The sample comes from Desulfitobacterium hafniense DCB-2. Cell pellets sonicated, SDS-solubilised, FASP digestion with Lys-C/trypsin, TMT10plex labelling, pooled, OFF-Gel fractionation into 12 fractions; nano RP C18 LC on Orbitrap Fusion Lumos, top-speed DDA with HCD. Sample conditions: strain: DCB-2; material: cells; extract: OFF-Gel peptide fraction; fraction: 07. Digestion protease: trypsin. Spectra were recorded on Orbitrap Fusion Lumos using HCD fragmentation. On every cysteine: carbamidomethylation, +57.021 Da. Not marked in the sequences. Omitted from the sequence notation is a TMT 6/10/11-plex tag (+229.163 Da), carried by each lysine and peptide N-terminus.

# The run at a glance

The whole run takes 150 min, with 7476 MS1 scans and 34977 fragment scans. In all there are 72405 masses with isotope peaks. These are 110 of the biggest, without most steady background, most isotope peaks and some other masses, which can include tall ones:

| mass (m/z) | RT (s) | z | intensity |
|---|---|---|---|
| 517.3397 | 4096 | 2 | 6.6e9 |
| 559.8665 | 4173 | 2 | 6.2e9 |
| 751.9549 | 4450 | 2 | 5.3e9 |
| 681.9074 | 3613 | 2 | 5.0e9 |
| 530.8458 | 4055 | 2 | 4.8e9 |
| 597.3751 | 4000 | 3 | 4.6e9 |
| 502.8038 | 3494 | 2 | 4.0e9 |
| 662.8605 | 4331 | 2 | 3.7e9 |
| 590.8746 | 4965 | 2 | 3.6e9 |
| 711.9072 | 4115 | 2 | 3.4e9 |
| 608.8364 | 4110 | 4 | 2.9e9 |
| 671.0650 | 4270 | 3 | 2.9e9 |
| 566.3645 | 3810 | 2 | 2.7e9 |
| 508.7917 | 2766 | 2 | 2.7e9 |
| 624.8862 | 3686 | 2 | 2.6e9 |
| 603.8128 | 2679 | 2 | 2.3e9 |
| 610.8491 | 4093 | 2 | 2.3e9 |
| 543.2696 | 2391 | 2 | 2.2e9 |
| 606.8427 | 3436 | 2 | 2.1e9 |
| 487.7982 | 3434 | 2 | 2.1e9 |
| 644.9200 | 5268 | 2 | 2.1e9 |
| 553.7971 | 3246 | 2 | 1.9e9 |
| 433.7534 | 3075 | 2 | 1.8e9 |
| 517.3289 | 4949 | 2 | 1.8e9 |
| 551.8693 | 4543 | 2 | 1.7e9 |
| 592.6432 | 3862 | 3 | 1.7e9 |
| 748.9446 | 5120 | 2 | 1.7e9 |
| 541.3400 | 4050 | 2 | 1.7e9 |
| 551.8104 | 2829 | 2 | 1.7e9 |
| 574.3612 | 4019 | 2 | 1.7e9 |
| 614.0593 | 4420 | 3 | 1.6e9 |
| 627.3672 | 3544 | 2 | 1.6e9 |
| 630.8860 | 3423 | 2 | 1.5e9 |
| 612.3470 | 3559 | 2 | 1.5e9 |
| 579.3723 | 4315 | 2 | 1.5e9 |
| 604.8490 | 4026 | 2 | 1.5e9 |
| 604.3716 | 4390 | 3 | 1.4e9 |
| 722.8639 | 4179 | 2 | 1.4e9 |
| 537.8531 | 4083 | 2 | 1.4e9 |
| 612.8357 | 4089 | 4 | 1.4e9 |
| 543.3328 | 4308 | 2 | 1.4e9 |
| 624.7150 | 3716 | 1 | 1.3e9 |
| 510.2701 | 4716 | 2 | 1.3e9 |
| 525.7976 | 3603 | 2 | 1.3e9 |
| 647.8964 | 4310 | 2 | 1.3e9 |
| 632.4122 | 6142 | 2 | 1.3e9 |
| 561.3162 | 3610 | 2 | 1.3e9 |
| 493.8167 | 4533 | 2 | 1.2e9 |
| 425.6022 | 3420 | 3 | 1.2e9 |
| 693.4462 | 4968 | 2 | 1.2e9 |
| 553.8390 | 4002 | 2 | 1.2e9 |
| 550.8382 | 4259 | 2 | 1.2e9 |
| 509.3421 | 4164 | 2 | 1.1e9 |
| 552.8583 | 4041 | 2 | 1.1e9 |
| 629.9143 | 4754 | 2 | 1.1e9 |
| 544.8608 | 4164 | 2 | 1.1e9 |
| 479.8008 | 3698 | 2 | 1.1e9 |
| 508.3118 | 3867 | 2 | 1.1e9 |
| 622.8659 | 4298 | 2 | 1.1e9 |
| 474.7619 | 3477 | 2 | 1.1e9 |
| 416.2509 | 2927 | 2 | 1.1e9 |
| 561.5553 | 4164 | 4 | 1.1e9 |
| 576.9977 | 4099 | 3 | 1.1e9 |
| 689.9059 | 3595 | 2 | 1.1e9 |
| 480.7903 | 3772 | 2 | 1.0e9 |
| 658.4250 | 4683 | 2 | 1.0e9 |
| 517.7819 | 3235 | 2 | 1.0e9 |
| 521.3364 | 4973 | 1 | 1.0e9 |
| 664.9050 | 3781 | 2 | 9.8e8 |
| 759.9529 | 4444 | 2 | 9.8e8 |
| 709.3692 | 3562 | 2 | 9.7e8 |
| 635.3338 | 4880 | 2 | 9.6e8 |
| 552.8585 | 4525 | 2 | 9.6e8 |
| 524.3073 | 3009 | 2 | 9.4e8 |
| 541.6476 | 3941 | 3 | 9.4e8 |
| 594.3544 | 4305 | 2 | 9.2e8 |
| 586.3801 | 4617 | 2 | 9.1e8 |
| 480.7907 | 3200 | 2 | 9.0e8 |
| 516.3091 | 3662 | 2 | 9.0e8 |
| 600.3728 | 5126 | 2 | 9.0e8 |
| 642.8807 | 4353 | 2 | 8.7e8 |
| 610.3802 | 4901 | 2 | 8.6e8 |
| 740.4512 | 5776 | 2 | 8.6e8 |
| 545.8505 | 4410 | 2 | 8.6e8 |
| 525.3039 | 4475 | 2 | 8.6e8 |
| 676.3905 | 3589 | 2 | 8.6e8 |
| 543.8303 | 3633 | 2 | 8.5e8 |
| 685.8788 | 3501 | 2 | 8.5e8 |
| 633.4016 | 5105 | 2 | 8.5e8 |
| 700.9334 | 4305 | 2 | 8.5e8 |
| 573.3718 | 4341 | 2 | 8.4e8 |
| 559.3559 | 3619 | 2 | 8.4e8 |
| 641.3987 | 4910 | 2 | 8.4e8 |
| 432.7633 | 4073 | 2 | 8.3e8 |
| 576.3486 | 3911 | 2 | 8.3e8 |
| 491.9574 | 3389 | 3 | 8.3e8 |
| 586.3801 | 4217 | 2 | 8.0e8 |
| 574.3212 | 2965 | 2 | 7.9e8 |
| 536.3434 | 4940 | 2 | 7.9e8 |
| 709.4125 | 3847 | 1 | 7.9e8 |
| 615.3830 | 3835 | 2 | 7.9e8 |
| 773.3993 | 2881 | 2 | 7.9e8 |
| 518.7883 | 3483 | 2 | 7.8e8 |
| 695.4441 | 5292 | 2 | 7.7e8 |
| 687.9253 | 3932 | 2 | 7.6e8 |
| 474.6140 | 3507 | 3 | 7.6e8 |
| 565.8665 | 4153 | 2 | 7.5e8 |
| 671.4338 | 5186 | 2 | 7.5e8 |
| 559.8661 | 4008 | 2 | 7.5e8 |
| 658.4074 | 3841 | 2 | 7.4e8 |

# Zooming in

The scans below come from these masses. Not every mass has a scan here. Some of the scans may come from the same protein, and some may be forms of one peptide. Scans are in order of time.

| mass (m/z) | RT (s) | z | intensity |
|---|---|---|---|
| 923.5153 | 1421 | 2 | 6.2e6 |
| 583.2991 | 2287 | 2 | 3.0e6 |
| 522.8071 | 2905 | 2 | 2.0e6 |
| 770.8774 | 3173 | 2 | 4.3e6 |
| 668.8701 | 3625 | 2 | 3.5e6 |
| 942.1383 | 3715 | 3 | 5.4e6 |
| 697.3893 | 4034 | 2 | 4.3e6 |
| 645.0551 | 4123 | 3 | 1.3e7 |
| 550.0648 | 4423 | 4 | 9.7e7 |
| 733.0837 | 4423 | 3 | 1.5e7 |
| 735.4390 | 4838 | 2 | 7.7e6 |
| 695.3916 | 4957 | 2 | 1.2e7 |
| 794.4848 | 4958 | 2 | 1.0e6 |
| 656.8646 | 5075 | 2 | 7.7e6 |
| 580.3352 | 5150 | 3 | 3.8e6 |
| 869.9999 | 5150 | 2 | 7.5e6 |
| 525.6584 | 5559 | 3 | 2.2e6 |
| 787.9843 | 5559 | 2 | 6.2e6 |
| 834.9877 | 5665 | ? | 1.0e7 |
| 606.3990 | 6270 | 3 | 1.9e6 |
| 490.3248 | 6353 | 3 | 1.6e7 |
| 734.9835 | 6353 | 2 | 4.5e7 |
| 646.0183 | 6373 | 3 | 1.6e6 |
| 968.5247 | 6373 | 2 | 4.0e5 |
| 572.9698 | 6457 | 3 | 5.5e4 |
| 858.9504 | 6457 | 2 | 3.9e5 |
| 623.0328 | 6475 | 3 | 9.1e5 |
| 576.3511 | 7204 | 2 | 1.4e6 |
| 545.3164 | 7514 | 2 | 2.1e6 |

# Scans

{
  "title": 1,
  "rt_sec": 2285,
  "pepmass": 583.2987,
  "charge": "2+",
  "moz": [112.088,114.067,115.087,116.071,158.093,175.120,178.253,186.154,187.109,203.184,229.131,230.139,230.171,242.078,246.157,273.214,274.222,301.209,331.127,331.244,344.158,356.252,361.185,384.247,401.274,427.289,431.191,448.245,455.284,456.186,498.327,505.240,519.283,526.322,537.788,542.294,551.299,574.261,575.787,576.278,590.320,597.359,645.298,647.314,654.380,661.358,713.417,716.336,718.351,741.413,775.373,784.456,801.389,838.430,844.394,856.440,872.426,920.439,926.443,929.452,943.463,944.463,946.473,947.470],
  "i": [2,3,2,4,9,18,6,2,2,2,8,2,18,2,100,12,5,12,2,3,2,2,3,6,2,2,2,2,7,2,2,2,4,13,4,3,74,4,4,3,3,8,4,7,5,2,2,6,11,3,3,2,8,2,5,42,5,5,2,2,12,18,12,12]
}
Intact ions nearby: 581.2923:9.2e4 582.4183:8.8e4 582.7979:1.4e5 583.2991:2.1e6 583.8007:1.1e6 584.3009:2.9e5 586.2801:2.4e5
Peak labels: {"175.12": "y1+ +R", "246.16": "y2+ +A", "361.19": "y3+ +D", "505.24": "y5+ +GS", "576.28": "y6+ +A", "647.31": "y7+ +A", "718.35": "y8+ +A", "301.21": "b1+ +A", "448.25": "b2+ +M[Oxidation]", "519.28": "b3+ +A", "590.32": "b4+ +A", "661.36": "b5+ +A", "920.44": "b8+ +GSD", "158.09": "y1-NH3+", "229.13": "y2-NH3+", "344.16": "y3-NH3+", "431.19": "y4-NH3+", "801.39": "y9-CH4SO+", "384.25": "b2-CH4SO+", "455.28": "b3-CH4SO+", "526.32": "b4-CH4SO+", "597.36": "b5-CH4SO+", "654.38": "b6-CH4SO+", "741.41": "b7-CH4SO+", "856.44": "b8-CH4SO+", "273.21": "a1+", "551.30": "parent-CH4SO++", "331.13": "AGSD internal", "112.09": "imm(R-NH3)", "230.17": "whole tag"}
First choice: AM[Oxidation]AAAGSDAR - 99%

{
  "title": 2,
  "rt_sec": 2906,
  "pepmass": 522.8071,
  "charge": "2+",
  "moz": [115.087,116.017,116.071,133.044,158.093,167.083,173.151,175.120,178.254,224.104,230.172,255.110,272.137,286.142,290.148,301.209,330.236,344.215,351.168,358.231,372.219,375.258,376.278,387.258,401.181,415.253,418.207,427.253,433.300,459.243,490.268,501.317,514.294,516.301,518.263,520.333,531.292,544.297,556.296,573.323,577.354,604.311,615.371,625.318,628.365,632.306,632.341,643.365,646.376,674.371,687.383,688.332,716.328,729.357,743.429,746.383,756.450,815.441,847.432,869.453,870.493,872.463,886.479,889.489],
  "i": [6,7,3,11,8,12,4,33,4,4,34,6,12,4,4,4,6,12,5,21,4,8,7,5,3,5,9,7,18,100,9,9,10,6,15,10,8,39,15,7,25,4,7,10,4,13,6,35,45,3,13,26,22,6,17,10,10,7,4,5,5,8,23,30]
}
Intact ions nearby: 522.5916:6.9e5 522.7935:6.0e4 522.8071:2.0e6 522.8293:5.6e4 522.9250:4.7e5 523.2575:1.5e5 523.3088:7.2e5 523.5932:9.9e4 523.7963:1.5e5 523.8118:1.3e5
Peak labels: {"175.12": "y1+ +R", "501.32": "y4+ +VIN", "687.38": "y6+ +GE", "358.23": "b1+ +Q", "415.25": "b2+ +G", "544.30": "b3+ +E", "643.37": "b4+ +V", "756.45": "b5+ +I", "870.49": "b6+ +N", "158.09": "y1-NH3+", "272.14": "y2-NH3+", "330.24": "a1+", "387.26": "a2+", "516.30": "a3+", "615.37": "a4+", "514.29": "parent-NH3++", "286.14": "GEV internal", "230.17": "whole tag"}
First choice: QGEVINR - 99%

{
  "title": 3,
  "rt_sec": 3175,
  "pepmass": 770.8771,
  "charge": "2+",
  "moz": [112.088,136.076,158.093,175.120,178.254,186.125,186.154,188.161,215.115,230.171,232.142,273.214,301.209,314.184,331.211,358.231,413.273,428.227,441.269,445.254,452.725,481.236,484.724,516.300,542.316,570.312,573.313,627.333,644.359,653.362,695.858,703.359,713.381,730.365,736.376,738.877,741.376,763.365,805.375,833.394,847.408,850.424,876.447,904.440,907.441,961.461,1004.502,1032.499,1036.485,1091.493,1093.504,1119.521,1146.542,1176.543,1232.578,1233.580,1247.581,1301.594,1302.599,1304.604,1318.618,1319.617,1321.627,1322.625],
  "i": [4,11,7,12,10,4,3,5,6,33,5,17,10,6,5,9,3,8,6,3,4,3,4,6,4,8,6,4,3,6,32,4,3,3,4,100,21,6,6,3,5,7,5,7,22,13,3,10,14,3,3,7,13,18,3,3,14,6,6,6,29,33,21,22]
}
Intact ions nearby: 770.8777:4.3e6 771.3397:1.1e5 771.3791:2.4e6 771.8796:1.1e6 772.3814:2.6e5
Peak labels: {"175.12": "y1+ +R", "232.14": "y2+ +G", "331.21": "y3+ +V", "445.25": "y4+ +N", "573.31": "y6+ +GA", "736.38": "y7+ +Y", "850.42": "y8+ +N", "907.44": "y9+ +G", "1036.49": "y10+ +E", "301.21": "b1+ +A", "358.23": "b2+ +G", "805.38": "b6+", "158.09": "y1-NH3+", "215.12": "y2-NH3+", "314.18": "y3-NH3+", "428.23": "y4-NH3+", "833.39": "y8-NH3+", "1119.52": "y11-CH4SO+", "1176.54": "y12-CH4SO+", "441.27": "b3-CH4SO+", "570.31": "b4-CH4SO+", "627.33": "b5-CH4SO+", "741.38": "b6-CH4SO+", "904.44": "b7-CH4SO+", "961.46": "b8-CH4SO+", "1032.50": "b9-CH4SO+", "1146.54": "b10-CH4SO+", "273.21": "a1+", "738.88": "parent-CH4SO++", "112.09": "imm(R-NH3)", "136.08": "imm(Y)", "230.17": "whole tag"}
First choice: AGM[Oxidation]EGNYGANVGR - 99%

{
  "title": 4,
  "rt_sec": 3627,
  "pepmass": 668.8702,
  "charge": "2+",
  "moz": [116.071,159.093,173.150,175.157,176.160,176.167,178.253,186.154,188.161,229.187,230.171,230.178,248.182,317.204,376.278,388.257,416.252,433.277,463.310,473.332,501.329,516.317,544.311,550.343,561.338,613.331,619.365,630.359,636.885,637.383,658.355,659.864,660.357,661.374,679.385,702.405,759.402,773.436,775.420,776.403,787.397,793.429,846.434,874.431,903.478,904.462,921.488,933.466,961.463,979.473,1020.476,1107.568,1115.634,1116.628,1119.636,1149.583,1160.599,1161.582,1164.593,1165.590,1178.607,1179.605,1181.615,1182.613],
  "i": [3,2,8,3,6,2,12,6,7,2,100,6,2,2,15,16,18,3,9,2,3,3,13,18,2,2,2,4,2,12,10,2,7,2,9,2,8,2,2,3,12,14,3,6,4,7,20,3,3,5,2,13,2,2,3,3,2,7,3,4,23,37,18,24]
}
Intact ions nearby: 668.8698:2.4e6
Peak labels: {"376.28": "y1+ +K", "463.31": "y2+ +S", "550.34": "y3+ +S", "679.39": "y4+ +E", "793.43": "y5+ +N", "921.49": "y6+ +Q", "416.25": "b1+ +W", "544.31": "b2+ +Q", "658.36": "b3+ +N", "787.40": "b4+ +E", "874.43": "b5+ +S", "961.46": "b6+ +S", "661.37": "y4-H2O+", "775.42": "y5-H2O+", "776.40": "y5-NH3+", "903.48": "y6-H2O+", "904.46": "y6-NH3+", "388.26": "a1+", "516.32": "a2+", "630.36": "a3+", "759.40": "a4+", "846.43": "a5+", "933.47": "a6+", "659.86": "parent-H2O++", "660.36": "parent-NH3++", "159.09": "imm(W)", "230.17": "whole tag"}
First choice: WQNESSK - 99%

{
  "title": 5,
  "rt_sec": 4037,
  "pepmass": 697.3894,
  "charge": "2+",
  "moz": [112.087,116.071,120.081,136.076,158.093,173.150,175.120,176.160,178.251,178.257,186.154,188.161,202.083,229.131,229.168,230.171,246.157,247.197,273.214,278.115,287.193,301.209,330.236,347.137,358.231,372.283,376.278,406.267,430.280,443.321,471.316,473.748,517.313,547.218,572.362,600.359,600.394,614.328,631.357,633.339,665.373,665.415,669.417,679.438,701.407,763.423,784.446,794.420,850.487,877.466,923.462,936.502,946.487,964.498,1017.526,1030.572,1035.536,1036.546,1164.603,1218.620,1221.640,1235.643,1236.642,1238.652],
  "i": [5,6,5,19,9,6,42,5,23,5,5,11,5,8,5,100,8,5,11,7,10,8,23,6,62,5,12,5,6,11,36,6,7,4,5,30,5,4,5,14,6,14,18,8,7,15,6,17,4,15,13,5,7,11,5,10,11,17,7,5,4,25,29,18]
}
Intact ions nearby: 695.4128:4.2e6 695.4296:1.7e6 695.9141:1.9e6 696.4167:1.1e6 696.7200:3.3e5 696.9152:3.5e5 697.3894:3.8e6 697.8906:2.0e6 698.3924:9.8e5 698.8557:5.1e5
Peak labels: {"175.12": "y1+ +R", "246.16": "y2+ +A", "430.28": "y4+ +AI", "517.31": "y5+ +S", "631.36": "y6+ +N", "794.42": "y7+ +Y", "923.46": "y8+ +E", "1036.55": "y9+ +I", "358.23": "b1+ +Q", "471.32": "b2+ +I", "600.36": "b3+ +E", "763.42": "b4+ +Y", "877.47": "b5+ +N", "964.50": "b6+ +S", "1035.54": "b7+ +A", "158.09": "y1-NH3+", "229.13": "y2-NH3+", "614.33": "y6-NH3+", "946.49": "b6-H2O+", "1017.53": "b7-H2O+", "330.24": "a1+", "443.32": "a2+", "572.36": "a3+", "936.50": "a6+", "202.08": "NS internal", "278.12": "YN internal", "112.09": "imm(R-NH3)", "136.08": "imm(Y)", "230.17": "whole tag"}
First choice: QIEYNSAIAR - 99%

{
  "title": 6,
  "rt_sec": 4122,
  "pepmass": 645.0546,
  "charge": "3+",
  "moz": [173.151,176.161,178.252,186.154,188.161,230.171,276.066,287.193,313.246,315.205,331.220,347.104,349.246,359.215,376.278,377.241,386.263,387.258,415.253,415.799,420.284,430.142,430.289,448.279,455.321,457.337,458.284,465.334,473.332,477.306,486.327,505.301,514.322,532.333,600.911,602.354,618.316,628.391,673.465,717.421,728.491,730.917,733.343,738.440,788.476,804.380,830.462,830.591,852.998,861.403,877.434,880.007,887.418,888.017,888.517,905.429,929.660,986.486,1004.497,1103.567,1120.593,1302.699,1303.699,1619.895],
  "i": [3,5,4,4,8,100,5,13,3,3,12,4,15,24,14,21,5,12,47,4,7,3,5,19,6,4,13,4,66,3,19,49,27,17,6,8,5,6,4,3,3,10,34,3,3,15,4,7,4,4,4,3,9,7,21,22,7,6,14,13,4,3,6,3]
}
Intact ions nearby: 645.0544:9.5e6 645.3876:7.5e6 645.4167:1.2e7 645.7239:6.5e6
Peak labels: {"376.28": "y1+ +K", "473.33": "y2+ +P", "830.59": "y3+ +K", "415.80": "y3++", "929.66": "y4+ +V", "465.33": "y4++", "600.91": "y7++ +ATV", "738.44": "y9++ +CD", "359.22": "b1+ +E", "458.28": "b2+ +V", "618.32": "b3+ +C", "733.34": "b4+ +D", "804.38": "b5+ +A", "905.43": "b6+ +T", "1004.50": "b7+ +V", "1103.57": "b8+ +V", "730.92": "b9++ +K", "455.32": "y2-H2O+", "887.42": "b6-H2O+", "986.49": "b7-H2O+", "331.22": "a1+", "430.29": "a2+", "877.43": "a6+", "347.10": "CDA internal", "230.17": "whole tag"}
First choice: EVCDATVVKPK - 99%

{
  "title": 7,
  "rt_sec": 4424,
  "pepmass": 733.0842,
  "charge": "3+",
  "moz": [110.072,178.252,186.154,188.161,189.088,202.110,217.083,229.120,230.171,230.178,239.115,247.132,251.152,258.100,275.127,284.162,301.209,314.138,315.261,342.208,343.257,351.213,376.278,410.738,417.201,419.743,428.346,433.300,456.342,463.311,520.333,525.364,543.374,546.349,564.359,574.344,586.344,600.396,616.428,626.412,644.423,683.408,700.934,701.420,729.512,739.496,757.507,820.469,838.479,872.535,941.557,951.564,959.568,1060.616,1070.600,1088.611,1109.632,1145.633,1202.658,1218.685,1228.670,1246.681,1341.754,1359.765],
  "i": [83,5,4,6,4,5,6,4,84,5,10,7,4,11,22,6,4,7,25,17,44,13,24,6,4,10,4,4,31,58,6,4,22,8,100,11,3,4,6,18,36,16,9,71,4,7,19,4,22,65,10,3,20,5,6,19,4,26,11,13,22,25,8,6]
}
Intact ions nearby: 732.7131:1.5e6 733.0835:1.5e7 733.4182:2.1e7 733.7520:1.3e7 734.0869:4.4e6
Peak labels: {"376.28": "y1+ +K", "463.31": "y2+ +S", "564.36": "y3+ +T", "701.42": "y4+ +H", "351.21": "y4++", "838.48": "y5+ +H", "419.74": "y5++", "951.56": "y6+ +I", "1109.63": "y8+ +GT", "343.26": "b1+ +I", "456.34": "b2+ +I", "543.37": "b3+ +S", "644.42": "b4+ +T", "757.51": "b5+ +L", "872.54": "b6+ +D", "959.57": "b7+ +S", "1088.61": "b8+ +E", "1145.63": "b9+ +G", "1246.68": "b10+ +T", "1359.77": "b11+ +I", "546.35": "y3-H2O+", "683.41": "y4-H2O+", "342.21": "y4-H2O++", "820.47": "y5-H2O+", "410.74": "y5-H2O++", "525.36": "b3-H2O+", "626.41": "b4-H2O+", "739.50": "b5-H2O+", "941.56": "b7-H2O+", "1070.60": "b8-H2O+", "1228.67": "b10-H2O+", "1341.75": "b11-H2O+", "315.26": "a1+", "428.35": "a2+", "616.43": "a4+", "729.51": "a5+", "1060.62": "a8+", "1218.69": "a10+", "189.09": "ST internal", "217.08": "SE internal", "229.12": "LD internal", "239.12": "HT internal", "247.13": "HH-CO internal", "251.15": "IH internal", "275.13": "HH internal", "417.20": "STLD internal", "110.07": "imm(H)", "230.17": "whole tag"}
First choice: IISTLDSEGTIHHTSK - 99%

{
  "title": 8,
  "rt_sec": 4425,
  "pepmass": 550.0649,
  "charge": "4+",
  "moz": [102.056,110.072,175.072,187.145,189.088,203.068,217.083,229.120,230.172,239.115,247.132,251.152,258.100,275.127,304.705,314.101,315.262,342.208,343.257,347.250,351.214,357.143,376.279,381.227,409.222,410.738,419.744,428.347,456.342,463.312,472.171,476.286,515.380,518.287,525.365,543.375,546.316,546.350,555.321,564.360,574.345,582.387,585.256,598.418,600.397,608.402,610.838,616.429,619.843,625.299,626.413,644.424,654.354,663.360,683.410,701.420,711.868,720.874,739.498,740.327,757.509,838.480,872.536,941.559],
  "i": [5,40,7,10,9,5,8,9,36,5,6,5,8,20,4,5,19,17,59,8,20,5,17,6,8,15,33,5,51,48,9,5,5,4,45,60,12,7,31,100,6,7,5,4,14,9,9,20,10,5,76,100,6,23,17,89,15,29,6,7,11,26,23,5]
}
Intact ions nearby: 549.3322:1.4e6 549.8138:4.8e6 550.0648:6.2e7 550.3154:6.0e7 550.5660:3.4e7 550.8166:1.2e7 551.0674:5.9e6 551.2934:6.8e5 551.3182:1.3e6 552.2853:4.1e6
The same neutral mass as scan 7, in a different charge state and at about the same time. Shared peaks include scan 7's b6+, y1+, y2+, y3+, y4+, y4++, y5+ and y5++.
Peak labels: {"376.28": "y1+ +K", "463.31": "y2+ +S", "564.36": "y3+ +T", "701.42": "y4+ +H", "351.21": "y4++", "838.48": "y5+ +H", "419.74": "y5++", "476.29": "y6++ +I", "555.32": "y8++ +GT", "619.84": "y9++ +E", "663.36": "y10++ +S", "720.87": "y11++ +D", "343.26": "b1+ +I", "456.34": "b2+ +I", "543.38": "b3+ +S", "644.42": "b4+ +T", "757.51": "b5+ +L", "872.54": "b6+ +D", "546.35": "y3-H2O+", "683.41": "y4-H2O+", "342.21": "y4-H2O++", "410.74": "y5-H2O++", "546.32": "y8-H2O++", "610.84": "y9-H2O++", "654.35": "y10-H2O++", "711.87": "y11-H2O++", "525.37": "b3-H2O+", "626.41": "b4-H2O+", "739.50": "b5-H2O+", "941.56": "b7-H2O+", "315.26": "a1+", "428.35": "a2+", "515.38": "a3+", "616.43": "a4+", "175.07": "DS-CO internal", "189.09": "ST internal", "203.07": "DS internal", "217.08": "SE internal", "229.12": "LD internal", "239.12": "HT internal", "247.13": "HH-CO internal", "251.15": "IH internal", "275.13": "HH internal", "409.22": "GTIH internal", "102.06": "imm(E)", "110.07": "imm(H)", "230.17": "whole tag"}
First choice: IISTLDSEGTIHHTSK - 99%

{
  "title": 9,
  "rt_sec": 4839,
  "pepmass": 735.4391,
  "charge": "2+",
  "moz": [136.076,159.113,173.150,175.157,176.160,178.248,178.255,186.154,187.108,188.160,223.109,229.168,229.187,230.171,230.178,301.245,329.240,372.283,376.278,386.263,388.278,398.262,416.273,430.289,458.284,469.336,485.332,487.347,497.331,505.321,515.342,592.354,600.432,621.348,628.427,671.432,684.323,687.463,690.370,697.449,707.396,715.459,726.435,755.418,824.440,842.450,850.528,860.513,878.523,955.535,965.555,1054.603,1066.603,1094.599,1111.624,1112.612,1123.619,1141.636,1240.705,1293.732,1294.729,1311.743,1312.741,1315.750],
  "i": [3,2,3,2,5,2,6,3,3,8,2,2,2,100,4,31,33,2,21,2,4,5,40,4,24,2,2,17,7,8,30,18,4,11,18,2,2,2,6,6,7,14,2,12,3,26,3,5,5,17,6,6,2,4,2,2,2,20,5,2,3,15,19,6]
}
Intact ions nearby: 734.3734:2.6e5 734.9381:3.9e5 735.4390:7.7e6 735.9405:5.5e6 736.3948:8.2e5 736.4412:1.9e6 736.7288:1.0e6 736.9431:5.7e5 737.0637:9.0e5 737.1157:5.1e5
Peak labels: {"376.28": "y1+ +K", "505.32": "y2+ +E", "592.35": "y3+ +S", "755.42": "y4+ +Y", "842.45": "y5+ +S", "955.54": "y6+ +I", "1054.60": "y7+ +V", "1141.64": "y8+ +S", "329.24": "b1+ +V", "416.27": "b2+ +S", "515.34": "b3+ +V", "628.43": "b4+ +I", "715.46": "b5+ +S", "878.52": "b6+ +Y", "965.56": "b7+ +S", "1094.60": "b8+ +E", "824.44": "y5-H2O+", "1123.62": "y8-H2O+", "398.26": "b2-H2O+", "497.33": "b3-H2O+", "697.45": "b5-H2O+", "860.51": "b6-H2O+", "301.25": "a1+", "388.28": "a2+", "487.35": "a3+", "600.43": "a4+", "687.46": "a5+", "850.53": "a6+", "1066.60": "a8+", "726.44": "parent-H2O++", "159.11": "SV-CO internal", "187.11": "SV internal", "136.08": "imm(Y)", "230.17": "whole tag"}
First choice: VSVISYSEK - 99%

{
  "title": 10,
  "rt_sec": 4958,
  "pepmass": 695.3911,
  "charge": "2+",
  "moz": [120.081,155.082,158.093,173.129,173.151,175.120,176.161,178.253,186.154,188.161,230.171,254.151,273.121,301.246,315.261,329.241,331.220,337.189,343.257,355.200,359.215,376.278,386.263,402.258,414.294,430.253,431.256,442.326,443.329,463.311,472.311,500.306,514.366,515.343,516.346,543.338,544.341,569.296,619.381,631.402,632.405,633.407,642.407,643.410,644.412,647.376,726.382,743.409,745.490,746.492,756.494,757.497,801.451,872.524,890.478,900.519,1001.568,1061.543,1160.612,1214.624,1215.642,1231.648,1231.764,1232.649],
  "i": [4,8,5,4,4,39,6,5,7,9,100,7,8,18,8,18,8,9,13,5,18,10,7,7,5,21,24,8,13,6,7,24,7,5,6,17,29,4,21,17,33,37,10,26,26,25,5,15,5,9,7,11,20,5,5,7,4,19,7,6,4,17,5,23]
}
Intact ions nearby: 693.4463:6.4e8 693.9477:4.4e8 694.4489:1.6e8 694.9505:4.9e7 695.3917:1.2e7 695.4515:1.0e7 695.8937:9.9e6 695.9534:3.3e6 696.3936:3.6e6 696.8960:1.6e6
Peak labels: {"175.12": "y1+ +R", "743.41": "y7+", "890.48": "y8+ +F", "1061.54": "y10+ +GN", "329.24": "b1+ +V", "386.26": "b2+ +G", "500.31": "b3+ +N", "647.38": "b4+ +F", "801.45": "b6+ +PG", "900.52": "b7+ +V", "1001.57": "b8+ +T", "158.09": "y1-NH3+", "273.12": "y2-NH3+", "726.38": "y7-NH3+", "301.25": "a1+", "472.31": "a3+", "619.38": "a4+", "872.52": "a7+", "254.15": "PGV internal", "355.20": "PGVT internal", "569.30": "PGVTVD internal", "120.08": "imm(F)", "230.17": "whole tag"}
First choice: VGNFPGVTVDR - 99%

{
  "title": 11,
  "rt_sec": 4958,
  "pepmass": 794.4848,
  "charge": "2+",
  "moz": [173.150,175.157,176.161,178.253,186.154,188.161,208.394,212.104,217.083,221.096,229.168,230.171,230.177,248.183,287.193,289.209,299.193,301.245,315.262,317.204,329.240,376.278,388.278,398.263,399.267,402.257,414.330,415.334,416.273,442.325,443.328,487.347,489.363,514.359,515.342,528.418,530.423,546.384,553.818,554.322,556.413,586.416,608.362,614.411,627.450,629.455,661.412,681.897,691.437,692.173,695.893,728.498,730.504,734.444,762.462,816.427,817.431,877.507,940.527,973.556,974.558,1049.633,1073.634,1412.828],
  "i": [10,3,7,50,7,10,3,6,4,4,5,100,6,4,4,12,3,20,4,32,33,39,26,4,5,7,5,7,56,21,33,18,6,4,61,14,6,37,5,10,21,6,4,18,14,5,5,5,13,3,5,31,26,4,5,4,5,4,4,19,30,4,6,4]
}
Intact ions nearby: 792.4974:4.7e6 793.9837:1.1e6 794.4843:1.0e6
Peak labels: {"376.28": "y1+ +K", "489.36": "y2+ +L", "546.38": "y3+ +G", "661.41": "y4+ +D", "762.46": "y5+ +T", "973.56": "y7+ +PN", "317.20": "b1+ +S", "416.27": "b2+ +V", "515.34": "b3+ +V", "614.41": "b4+ +V", "398.26": "b2-H2O+", "289.21": "a1+", "388.28": "a2+", "487.35": "a3+", "586.42": "a4+", "230.17": "whole tag", "974.56": "y7+ M+1"}
First choice: SVVVPNTDGLK picked at isotope +1 - 99%

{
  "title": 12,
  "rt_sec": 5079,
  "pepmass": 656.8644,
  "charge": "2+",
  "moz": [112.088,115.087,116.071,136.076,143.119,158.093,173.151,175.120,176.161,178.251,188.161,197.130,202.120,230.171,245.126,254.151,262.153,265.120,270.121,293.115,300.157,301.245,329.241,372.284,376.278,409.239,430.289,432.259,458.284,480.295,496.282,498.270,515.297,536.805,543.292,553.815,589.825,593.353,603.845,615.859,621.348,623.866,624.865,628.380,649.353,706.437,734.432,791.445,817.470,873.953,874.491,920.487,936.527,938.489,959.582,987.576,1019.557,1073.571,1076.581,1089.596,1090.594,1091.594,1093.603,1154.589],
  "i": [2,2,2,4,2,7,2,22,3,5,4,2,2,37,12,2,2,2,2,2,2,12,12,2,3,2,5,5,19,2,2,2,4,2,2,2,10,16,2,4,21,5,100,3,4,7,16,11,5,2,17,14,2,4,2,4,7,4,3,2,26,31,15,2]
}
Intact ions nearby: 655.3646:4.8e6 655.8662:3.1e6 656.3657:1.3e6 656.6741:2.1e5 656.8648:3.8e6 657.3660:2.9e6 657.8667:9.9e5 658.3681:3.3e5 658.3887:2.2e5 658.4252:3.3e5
Peak labels: {"175.12": "y1+ +R", "262.15": "y2+ +S", "432.26": "y4+ +GL", "329.24": "b1+ +V", "458.28": "b2+ +E", "621.35": "b3+ +Y", "734.43": "b4+ +L", "938.49": "b6+ +M[Oxidation]G", "158.09": "y1-NH3+", "245.13": "y2-NH3+", "515.30": "y5-CH4SO+", "628.38": "y6-CH4SO+", "791.45": "y7-CH4SO+", "817.47": "b5-CH4SO+", "874.49": "b6-CH4SO+", "920.49": "b6-H2O+", "987.58": "b7-CH4SO+", "301.25": "a1+", "430.29": "a2+", "593.35": "a3+", "706.44": "a4+", "624.87": "parent-CH4SO++", "112.09": "imm(R-NH3)", "136.08": "imm(Y)", "230.17": "whole tag"}
First choice: VEYLM[Oxidation]GLSR - 99%

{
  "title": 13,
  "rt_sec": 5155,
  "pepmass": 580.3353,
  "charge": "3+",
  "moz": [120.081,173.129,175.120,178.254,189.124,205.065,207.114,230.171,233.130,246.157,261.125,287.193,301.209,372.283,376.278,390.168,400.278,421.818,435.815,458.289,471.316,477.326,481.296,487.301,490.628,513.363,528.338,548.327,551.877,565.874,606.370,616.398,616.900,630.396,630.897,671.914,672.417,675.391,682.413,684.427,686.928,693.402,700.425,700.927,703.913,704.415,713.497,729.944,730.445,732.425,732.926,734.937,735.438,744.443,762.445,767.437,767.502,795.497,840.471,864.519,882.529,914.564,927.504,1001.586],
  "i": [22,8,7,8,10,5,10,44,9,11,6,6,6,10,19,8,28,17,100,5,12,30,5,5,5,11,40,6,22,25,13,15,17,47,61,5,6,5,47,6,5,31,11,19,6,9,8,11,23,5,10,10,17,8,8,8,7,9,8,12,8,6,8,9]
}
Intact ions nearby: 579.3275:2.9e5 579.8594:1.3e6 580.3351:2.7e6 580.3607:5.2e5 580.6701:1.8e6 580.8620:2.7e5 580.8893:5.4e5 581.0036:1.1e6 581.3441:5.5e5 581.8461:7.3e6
Peak labels: {"189.12": "y2+ +IG", "287.19": "b1+ +G", "400.28": "b2+ +L", "513.36": "b3+ +I", "435.82": "b4++ +K", "565.87": "b6++ +PY", "630.40": "b7++ +E", "703.91": "b8++ +M[Oxidation]", "732.43": "b9++ +G", "372.28": "a2+", "390.17": "PYE internal", "230.17": "whole tag", "630.90": "b7++ M+1", "704.42": "b8++ M+1"}
First choice: GLIKPYEM[Oxidation]GSIG - 99%

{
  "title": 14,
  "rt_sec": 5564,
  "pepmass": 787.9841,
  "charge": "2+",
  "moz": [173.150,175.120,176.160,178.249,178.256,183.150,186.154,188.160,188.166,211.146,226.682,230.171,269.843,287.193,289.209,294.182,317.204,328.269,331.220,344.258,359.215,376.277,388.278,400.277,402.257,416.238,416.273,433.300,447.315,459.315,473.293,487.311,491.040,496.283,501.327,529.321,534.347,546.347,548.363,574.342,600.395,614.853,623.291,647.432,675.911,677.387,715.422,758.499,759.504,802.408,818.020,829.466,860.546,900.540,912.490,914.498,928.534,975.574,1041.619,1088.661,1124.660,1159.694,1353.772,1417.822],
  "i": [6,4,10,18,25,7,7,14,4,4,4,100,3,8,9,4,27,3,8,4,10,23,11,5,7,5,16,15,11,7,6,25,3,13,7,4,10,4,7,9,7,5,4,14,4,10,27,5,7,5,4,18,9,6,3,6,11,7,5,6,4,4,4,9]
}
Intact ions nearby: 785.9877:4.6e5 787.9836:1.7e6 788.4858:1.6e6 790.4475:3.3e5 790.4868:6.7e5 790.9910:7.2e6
Peak labels: {"376.28": "y1+ +K", "433.30": "y2+ +G", "534.35": "y3+ +T", "647.43": "y4+ +L", "860.55": "y6+ +NV", "975.57": "y7+ +D", "1088.66": "y8+ +I", "1159.69": "y9+ +A", "317.20": "b1+ +S", "416.27": "b2+ +V", "487.31": "b3+ +A", "600.40": "b4+ +I", "715.42": "b5+ +D", "829.47": "b6+ +N", "928.53": "b7+ +V", "1041.62": "b8+ +L", "1124.66": "b9-H2O+", "289.21": "a1+", "388.28": "a2+", "459.32": "a3+", "900.54": "a7+", "230.17": "whole tag"}
First choice: SVAIDNVLTGK - 99%

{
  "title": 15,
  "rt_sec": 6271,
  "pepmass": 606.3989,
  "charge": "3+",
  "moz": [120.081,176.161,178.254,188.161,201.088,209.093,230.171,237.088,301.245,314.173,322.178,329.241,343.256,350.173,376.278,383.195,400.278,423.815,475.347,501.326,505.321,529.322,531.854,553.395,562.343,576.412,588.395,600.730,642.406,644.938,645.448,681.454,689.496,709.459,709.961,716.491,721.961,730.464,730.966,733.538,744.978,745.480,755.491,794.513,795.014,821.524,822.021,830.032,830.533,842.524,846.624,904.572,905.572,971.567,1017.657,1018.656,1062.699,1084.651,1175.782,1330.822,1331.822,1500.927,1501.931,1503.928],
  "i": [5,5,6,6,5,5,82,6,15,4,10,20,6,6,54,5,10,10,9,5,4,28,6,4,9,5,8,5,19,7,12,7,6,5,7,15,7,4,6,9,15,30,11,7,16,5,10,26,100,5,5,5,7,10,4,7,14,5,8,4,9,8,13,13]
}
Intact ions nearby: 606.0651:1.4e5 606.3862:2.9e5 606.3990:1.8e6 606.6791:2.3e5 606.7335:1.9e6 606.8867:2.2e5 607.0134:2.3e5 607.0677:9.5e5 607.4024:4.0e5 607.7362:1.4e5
Peak labels: {"376.28": "y1+ +K", "733.54": "y2+ +K", "846.62": "y3+ +I", "423.82": "y3++", "1062.70": "y5+ +SE", "531.85": "y5++", "1175.78": "y6+ +L", "588.40": "y6++", "644.94": "y7++ +I", "709.46": "y8++ +E", "744.98": "y9++ +A", "329.24": "b1+ +V", "400.28": "b2+ +A", "529.32": "b3+ +E", "642.41": "b4+ +I", "755.49": "b5+ +L", "842.52": "b6+ +S", "971.57": "b7+ +E", "1084.65": "b8+ +I", "301.25": "a1+", "501.33": "a3+", "314.17": "AEI internal", "230.17": "whole tag", "709.96": "y8++ M+1"}
First choice: VAEILSEIKK - 99%

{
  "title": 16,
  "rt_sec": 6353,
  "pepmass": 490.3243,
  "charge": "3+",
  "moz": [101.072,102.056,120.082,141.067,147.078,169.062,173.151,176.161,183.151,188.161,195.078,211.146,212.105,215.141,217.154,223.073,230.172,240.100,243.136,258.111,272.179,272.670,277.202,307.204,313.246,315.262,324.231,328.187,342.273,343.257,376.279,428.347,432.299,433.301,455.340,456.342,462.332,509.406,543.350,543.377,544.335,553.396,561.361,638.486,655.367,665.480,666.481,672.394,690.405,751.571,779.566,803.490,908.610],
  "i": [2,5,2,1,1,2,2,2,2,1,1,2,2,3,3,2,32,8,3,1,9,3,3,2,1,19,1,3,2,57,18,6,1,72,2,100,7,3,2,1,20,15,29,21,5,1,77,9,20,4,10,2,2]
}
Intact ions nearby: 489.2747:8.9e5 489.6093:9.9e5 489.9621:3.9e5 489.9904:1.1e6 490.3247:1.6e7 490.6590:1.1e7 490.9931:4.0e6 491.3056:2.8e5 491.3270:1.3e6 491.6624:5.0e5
Peak labels: {"376.28": "y1+ +K", "433.30": "y2+ +G", "217.15": "y2++", "561.36": "y3+ +Q", "690.41": "y4+ +E", "803.49": "y5+ +I", "343.26": "b1+ +L", "456.34": "b2+ +L", "553.40": "b3+ +P", "666.48": "b4+ +L", "779.57": "b5+ +I", "908.61": "b6+ +E", "543.35": "y3-H2O+", "544.34": "y3-NH3+", "272.67": "y3-NH3++", "672.39": "y4-H2O+", "315.26": "a1+", "428.35": "a2+", "638.49": "a4+", "751.57": "a5+", "183.15": "LP-CO internal", "211.15": "LP internal", "215.14": "IE-CO internal", "240.10": "EQ-H2O internal", "243.14": "IE internal", "258.11": "EQ internal", "324.23": "LPL internal", "101.07": "imm(Q)", "102.06": "imm(E)", "230.17": "whole tag"}
First choice: LLPLIEQGK - 99%

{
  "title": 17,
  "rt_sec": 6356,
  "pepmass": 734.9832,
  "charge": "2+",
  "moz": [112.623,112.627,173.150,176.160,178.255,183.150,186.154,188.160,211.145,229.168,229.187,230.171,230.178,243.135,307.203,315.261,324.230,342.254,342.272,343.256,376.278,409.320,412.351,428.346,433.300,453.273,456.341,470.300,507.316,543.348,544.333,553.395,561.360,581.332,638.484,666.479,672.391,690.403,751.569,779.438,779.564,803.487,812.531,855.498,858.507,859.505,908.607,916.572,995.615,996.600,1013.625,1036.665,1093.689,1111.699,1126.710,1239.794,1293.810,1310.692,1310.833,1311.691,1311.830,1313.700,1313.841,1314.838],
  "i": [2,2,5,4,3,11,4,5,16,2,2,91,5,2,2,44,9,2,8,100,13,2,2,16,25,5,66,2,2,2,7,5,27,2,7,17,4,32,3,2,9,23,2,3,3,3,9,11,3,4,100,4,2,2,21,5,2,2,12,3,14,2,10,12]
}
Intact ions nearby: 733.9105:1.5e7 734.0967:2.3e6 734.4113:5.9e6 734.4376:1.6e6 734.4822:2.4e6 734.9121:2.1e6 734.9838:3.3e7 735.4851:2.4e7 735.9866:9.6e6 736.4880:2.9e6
Same neutral mass as scan 16, in a different charge state and at about the same time. Shared peaks include scan 16's b4+, b5+, b6+, y1+, y2+, y3+, y4+ and y5+.
Peak labels: {"376.28": "y1+ +K", "433.30": "y2+ +G", "561.36": "y3+ +Q", "690.40": "y4+ +E", "803.49": "y5+ +I", "916.57": "y6+ +L", "1013.63": "y7+ +P", "507.32": "y7++", "1126.71": "y8+ +L", "343.26": "b1+ +L", "456.34": "b2+ +L", "553.40": "b3+ +P", "666.48": "b4+ +L", "779.56": "b5+ +I", "908.61": "b6+ +E", "1036.67": "b7+ +Q", "1093.69": "b8+ +G", "543.35": "y3-H2O+", "544.33": "y3-NH3+", "672.39": "y4-H2O+", "995.62": "y7-H2O+", "996.60": "y7-NH3+", "315.26": "a1+", "428.35": "a2+", "638.48": "a4+", "751.57": "a5+", "183.15": "LP-CO internal", "211.15": "LP internal", "243.14": "IE internal", "324.23": "LPL internal", "453.27": "PLIE internal", "581.33": "PLIEQ internal", "230.17": "whole tag"}
First choice: LLPLIEQGK - 99%

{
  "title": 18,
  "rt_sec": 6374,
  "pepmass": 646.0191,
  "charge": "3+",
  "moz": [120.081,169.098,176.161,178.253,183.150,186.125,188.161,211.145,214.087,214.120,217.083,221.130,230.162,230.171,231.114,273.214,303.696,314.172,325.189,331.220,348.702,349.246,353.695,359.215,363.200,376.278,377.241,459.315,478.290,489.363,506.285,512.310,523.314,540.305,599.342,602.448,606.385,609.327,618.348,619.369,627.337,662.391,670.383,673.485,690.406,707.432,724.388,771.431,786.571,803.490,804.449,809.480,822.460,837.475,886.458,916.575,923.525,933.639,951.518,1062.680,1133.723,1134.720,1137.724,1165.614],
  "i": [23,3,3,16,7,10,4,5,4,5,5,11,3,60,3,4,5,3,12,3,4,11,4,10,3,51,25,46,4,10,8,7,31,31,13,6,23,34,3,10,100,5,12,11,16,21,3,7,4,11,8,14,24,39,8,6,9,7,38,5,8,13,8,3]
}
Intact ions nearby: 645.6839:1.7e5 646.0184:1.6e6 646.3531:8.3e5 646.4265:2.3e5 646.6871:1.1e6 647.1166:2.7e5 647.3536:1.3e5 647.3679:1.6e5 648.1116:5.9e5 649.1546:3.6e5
Peak labels: {"376.28": "y1+ +K", "523.31": "y2+ +M[Oxidation]", "670.38": "y3+ +F", "771.43": "y4+ +T", "886.46": "y5+ +D", "377.24": "b1+ +F", "540.31": "b2+ +Y", "627.34": "b3+ +S", "724.39": "b4+ +P", "837.48": "b5+ +L", "951.52": "b6+ +N", "1165.61": "b8+ +VD", "459.32": "y2-CH4SO+", "506.29": "y2-NH3+", "606.39": "y3-CH4SO+", "707.43": "y4-CH4SO+", "822.46": "y5-CH4SO+", "609.33": "b3-H2O+", "349.25": "a1+", "512.31": "a2+", "599.34": "a3+", "809.48": "a5+", "923.53": "a6+", "183.15": "PL-CO internal", "186.13": "NV-CO internal", "211.15": "PL internal", "214.12": "NV internal", "217.08": "DT internal", "325.19": "PLN internal", "120.08": "imm(F)", "230.17": "whole tag"}
First choice: FYSPLNVDTFM[Oxidation]K - 99%

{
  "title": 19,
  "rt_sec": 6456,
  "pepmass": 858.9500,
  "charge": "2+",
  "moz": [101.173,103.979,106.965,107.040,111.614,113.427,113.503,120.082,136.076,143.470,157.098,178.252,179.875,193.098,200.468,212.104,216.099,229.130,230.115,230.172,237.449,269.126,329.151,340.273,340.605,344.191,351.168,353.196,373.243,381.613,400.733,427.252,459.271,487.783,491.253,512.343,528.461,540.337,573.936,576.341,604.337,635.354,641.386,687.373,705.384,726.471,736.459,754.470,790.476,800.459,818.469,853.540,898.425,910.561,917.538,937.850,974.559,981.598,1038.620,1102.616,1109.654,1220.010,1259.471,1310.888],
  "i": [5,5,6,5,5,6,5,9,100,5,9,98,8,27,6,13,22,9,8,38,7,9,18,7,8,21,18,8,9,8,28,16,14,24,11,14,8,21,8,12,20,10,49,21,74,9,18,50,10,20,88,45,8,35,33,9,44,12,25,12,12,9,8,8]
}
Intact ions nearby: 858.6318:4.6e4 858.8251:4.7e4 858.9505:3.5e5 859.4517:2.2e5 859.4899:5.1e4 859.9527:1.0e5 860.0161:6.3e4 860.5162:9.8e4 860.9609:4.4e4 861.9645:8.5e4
Peak labels: {"329.15": "y2+ +YF", "491.25": "b2+ +M[Oxidation]N", "604.34": "b3+ +I", "705.38": "b4+ +T", "818.47": "b5+ +I", "917.54": "b6+ +V", "974.56": "b7+ +G", "1102.62": "b9+ +AG", "427.25": "b2-CH4SO+", "540.34": "b3-CH4SO+", "641.39": "b4-CH4SO+", "687.37": "b4-H2O+", "754.47": "b5-CH4SO+", "800.46": "b5-H2O+", "853.54": "b6-CH4SO+", "910.56": "b7-CH4SO+", "981.60": "b8-CH4SO+", "1038.62": "b9-CH4SO+", "1109.65": "b10-CH4SO+", "576.34": "a3+", "790.48": "a5+", "212.10": "GAT-H2O internal", "216.10": "TGG internal", "230.12": "GAT internal", "120.08": "imm(F)", "136.08": "imm(Y)", "230.17": "whole tag"}
First choice: M[Oxidation]NITIVGAGATGGYF - 99%

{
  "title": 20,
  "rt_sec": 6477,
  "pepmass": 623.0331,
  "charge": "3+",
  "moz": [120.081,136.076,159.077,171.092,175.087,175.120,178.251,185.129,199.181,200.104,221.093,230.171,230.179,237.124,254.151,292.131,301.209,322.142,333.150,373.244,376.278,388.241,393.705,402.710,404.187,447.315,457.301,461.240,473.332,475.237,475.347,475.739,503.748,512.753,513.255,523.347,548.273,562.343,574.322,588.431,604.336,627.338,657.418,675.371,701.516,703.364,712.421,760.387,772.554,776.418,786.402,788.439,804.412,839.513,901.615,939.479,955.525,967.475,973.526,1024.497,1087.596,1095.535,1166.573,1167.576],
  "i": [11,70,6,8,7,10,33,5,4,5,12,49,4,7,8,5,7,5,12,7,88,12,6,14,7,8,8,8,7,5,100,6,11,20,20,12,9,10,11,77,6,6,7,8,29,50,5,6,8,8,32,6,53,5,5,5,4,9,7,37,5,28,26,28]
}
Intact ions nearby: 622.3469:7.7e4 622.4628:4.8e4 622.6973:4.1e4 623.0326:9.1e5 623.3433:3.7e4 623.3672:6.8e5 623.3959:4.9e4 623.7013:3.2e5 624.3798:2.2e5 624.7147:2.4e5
Peak labels: {"376.28": "y1+ +K", "475.35": "y2+ +V", "588.43": "y3+ +L", "701.52": "y4+ +I", "772.55": "y5+ +A", "301.21": "b1+ +A", "388.24": "b2+ +S", "574.32": "b3+ +W", "703.36": "b4+ +E", "804.41": "b5+ +T", "967.48": "b6+ +Y", "1024.50": "b7+ +G", "1095.54": "b8+ +A", "1166.57": "b9+ +A", "786.40": "b5-H2O+", "675.37": "a4+", "776.42": "a5+", "939.48": "a6+", "185.13": "AI internal", "200.10": "GAA internal", "221.09": "YG internal", "292.13": "YGA internal", "322.14": "TYG internal", "136.08": "imm(Y)", "230.17": "whole tag", "1167.58": "b9+ M+1"}
First choice: ASWETYGAAILVK - 99%

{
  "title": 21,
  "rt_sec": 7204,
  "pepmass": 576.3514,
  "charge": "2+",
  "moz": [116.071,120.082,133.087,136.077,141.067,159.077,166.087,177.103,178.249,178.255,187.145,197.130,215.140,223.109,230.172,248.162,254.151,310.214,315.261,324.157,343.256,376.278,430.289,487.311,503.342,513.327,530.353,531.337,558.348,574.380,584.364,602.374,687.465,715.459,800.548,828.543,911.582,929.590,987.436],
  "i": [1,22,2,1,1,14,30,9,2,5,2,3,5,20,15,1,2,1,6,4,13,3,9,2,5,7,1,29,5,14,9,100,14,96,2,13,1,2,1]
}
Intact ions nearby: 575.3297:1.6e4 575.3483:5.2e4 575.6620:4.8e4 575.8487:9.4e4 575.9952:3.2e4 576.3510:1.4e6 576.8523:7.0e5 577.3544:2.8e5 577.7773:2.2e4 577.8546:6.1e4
Peak labels: {"166.09": "y1+ +F", "223.11": "y2+ +G", "324.16": "y3+ +T", "343.26": "b1+ +I", "430.29": "b2+ +S", "531.34": "b3+ +T", "602.37": "b4+ +A", "715.46": "b5+ +L", "828.54": "b6+ +I", "929.59": "b7+ +T", "513.33": "b3-H2O+", "584.36": "b4-H2O+", "911.58": "b7-H2O+", "315.26": "a1+", "503.34": "a3+", "574.38": "a4+", "687.47": "a5+", "800.55": "a6+", "141.07": "TG-H2O internal", "159.08": "TG internal", "187.15": "IT-CO internal", "197.13": "IT-H2O internal", "215.14": "IT internal", "120.08": "imm(F)", "230.17": "whole tag"}
First choice: ISTALITGF - 99%

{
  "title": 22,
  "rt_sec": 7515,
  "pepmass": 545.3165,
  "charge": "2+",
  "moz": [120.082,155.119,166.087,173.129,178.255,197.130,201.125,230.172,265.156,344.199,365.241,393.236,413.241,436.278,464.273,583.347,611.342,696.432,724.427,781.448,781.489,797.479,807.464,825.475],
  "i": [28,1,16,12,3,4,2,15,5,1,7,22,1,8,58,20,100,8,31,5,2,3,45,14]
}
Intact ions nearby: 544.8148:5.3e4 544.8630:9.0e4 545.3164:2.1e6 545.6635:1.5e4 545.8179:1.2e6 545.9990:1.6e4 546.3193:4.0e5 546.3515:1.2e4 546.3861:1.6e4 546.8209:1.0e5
Peak labels: {"166.09": "y1+ +F", "265.16": "y2+ +V", "393.24": "b1+ +Y", "464.27": "b2+ +A", "611.34": "b3+ +F", "724.43": "b4+ +I", "825.48": "b5+ +T", "807.46": "b5-H2O+", "365.24": "a1+", "436.28": "a2+", "583.35": "a3+", "696.43": "a4+", "797.48": "a5+", "173.13": "TV-CO internal", "201.13": "TV internal", "120.08": "imm(F)", "230.17": "whole tag"}
First choice: YAFITVF - 99%

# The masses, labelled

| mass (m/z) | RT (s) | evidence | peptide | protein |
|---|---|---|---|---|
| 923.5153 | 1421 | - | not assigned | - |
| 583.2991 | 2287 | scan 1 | AM[Oxidation]AAAGSDAR | DSY1109 |
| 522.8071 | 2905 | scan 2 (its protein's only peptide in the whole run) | QGEVINR | Type I phosphodiesterase/nucleotide pyrophosphatase (B8G0C6) (rests on one peptide) |
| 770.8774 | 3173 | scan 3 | AGM[Oxidation]EGNYGANVGR | DSY1109 |
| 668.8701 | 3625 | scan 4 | WQNESSK | FHA domain containing protein (B8FS76) |
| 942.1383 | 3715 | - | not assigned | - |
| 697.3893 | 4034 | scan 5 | QIEYNSAIAR | DSY1109 |
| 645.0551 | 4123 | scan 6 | EVCDATVVKPK | Ferrous iron transport protein B (B8G0U1) |
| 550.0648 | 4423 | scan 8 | IISTLDSEGTIHHTSK | 2-dehydropantoate 2-reductase (B8G0U3) |
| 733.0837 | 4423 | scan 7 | IISTLDSEGTIHHTSK | 2-dehydropantoate 2-reductase (B8G0U3) |
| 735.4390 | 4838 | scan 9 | VSVISYSEK | hisD |
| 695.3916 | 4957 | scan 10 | VGNFPGVTVDR | Ferrous iron transport protein B (B8G0U1) |
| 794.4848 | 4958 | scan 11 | SVVVPNTDGLK picked at isotope +1 | DSY1109 |
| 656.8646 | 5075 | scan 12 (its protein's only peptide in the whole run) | VEYLM[Oxidation]GLSR | trpS (rests on one peptide) |
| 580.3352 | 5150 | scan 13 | GLIKPYEM[Oxidation]GSIG | 2-dehydropantoate 2-reductase (B8G0U3) |
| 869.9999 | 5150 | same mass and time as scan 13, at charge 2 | GLIKPYEM[Oxidation]GSIG | 2-dehydropantoate 2-reductase (B8G0U3) |
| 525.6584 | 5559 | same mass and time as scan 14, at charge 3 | SVAIDNVLTGK | Ferrous iron transport protein B (B8G0U1) |
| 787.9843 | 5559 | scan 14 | SVAIDNVLTGK | Ferrous iron transport protein B (B8G0U1) |
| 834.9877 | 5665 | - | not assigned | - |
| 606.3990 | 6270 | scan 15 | VAEILSEIKK | hisD |
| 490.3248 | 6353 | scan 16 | LLPLIEQGK | Anti-sigma factor antagonist (B8FVN4) |
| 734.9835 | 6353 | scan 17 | LLPLIEQGK | Anti-sigma factor antagonist (B8FVN4) |
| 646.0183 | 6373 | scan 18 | FYSPLNVDTFM[Oxidation]K | hisD |
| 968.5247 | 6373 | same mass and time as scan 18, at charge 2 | FYSPLNVDTFM[Oxidation]K | hisD |
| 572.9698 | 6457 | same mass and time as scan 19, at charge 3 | M[Oxidation]NITIVGAGATGGYF | 2-dehydropantoate 2-reductase (B8G0U3) |
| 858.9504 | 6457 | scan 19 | M[Oxidation]NITIVGAGATGGYF | 2-dehydropantoate 2-reductase (B8G0U3) |
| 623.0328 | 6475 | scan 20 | ASWETYGAAILVK | hisD |
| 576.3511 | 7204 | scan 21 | ISTALITGF | Ferrous iron transport protein B (B8G0U1) |
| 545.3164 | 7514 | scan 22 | YAFITVF | 2-dehydropantoate 2-reductase (B8G0U3) |

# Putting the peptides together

- Scans 1, 3, 5 and 11: 4 peptides of UPF0597 protein DSY1109 (DSY1109, Q24YJ4). These scans cover residues 65-75, 205-227 and 243-252 of its 430 residues.
- Scans 6, 10, 14 and 21: 4 peptides of Ferrous iron transport protein B (Dhaf_0292, B8G0U1). These scans cover residues 142-152, 374-384, 392-402 and 689-697 of its 784 residues.
- Scans 7, 8, 13, 19 and 22: 4 peptides of 2-dehydropantoate 2-reductase (Dhaf_0294, B8G0U3). These scans cover residues 1-15, 127-142, 187-193 and 296-307 of its 307 residues.
- Scans 9, 15, 18 and 20: 4 peptides of Histidinol dehydrogenase (hisD, B8FP19). These scans cover residues 29-38, 296-308, 374-385 and 387-395 of its 426 residues.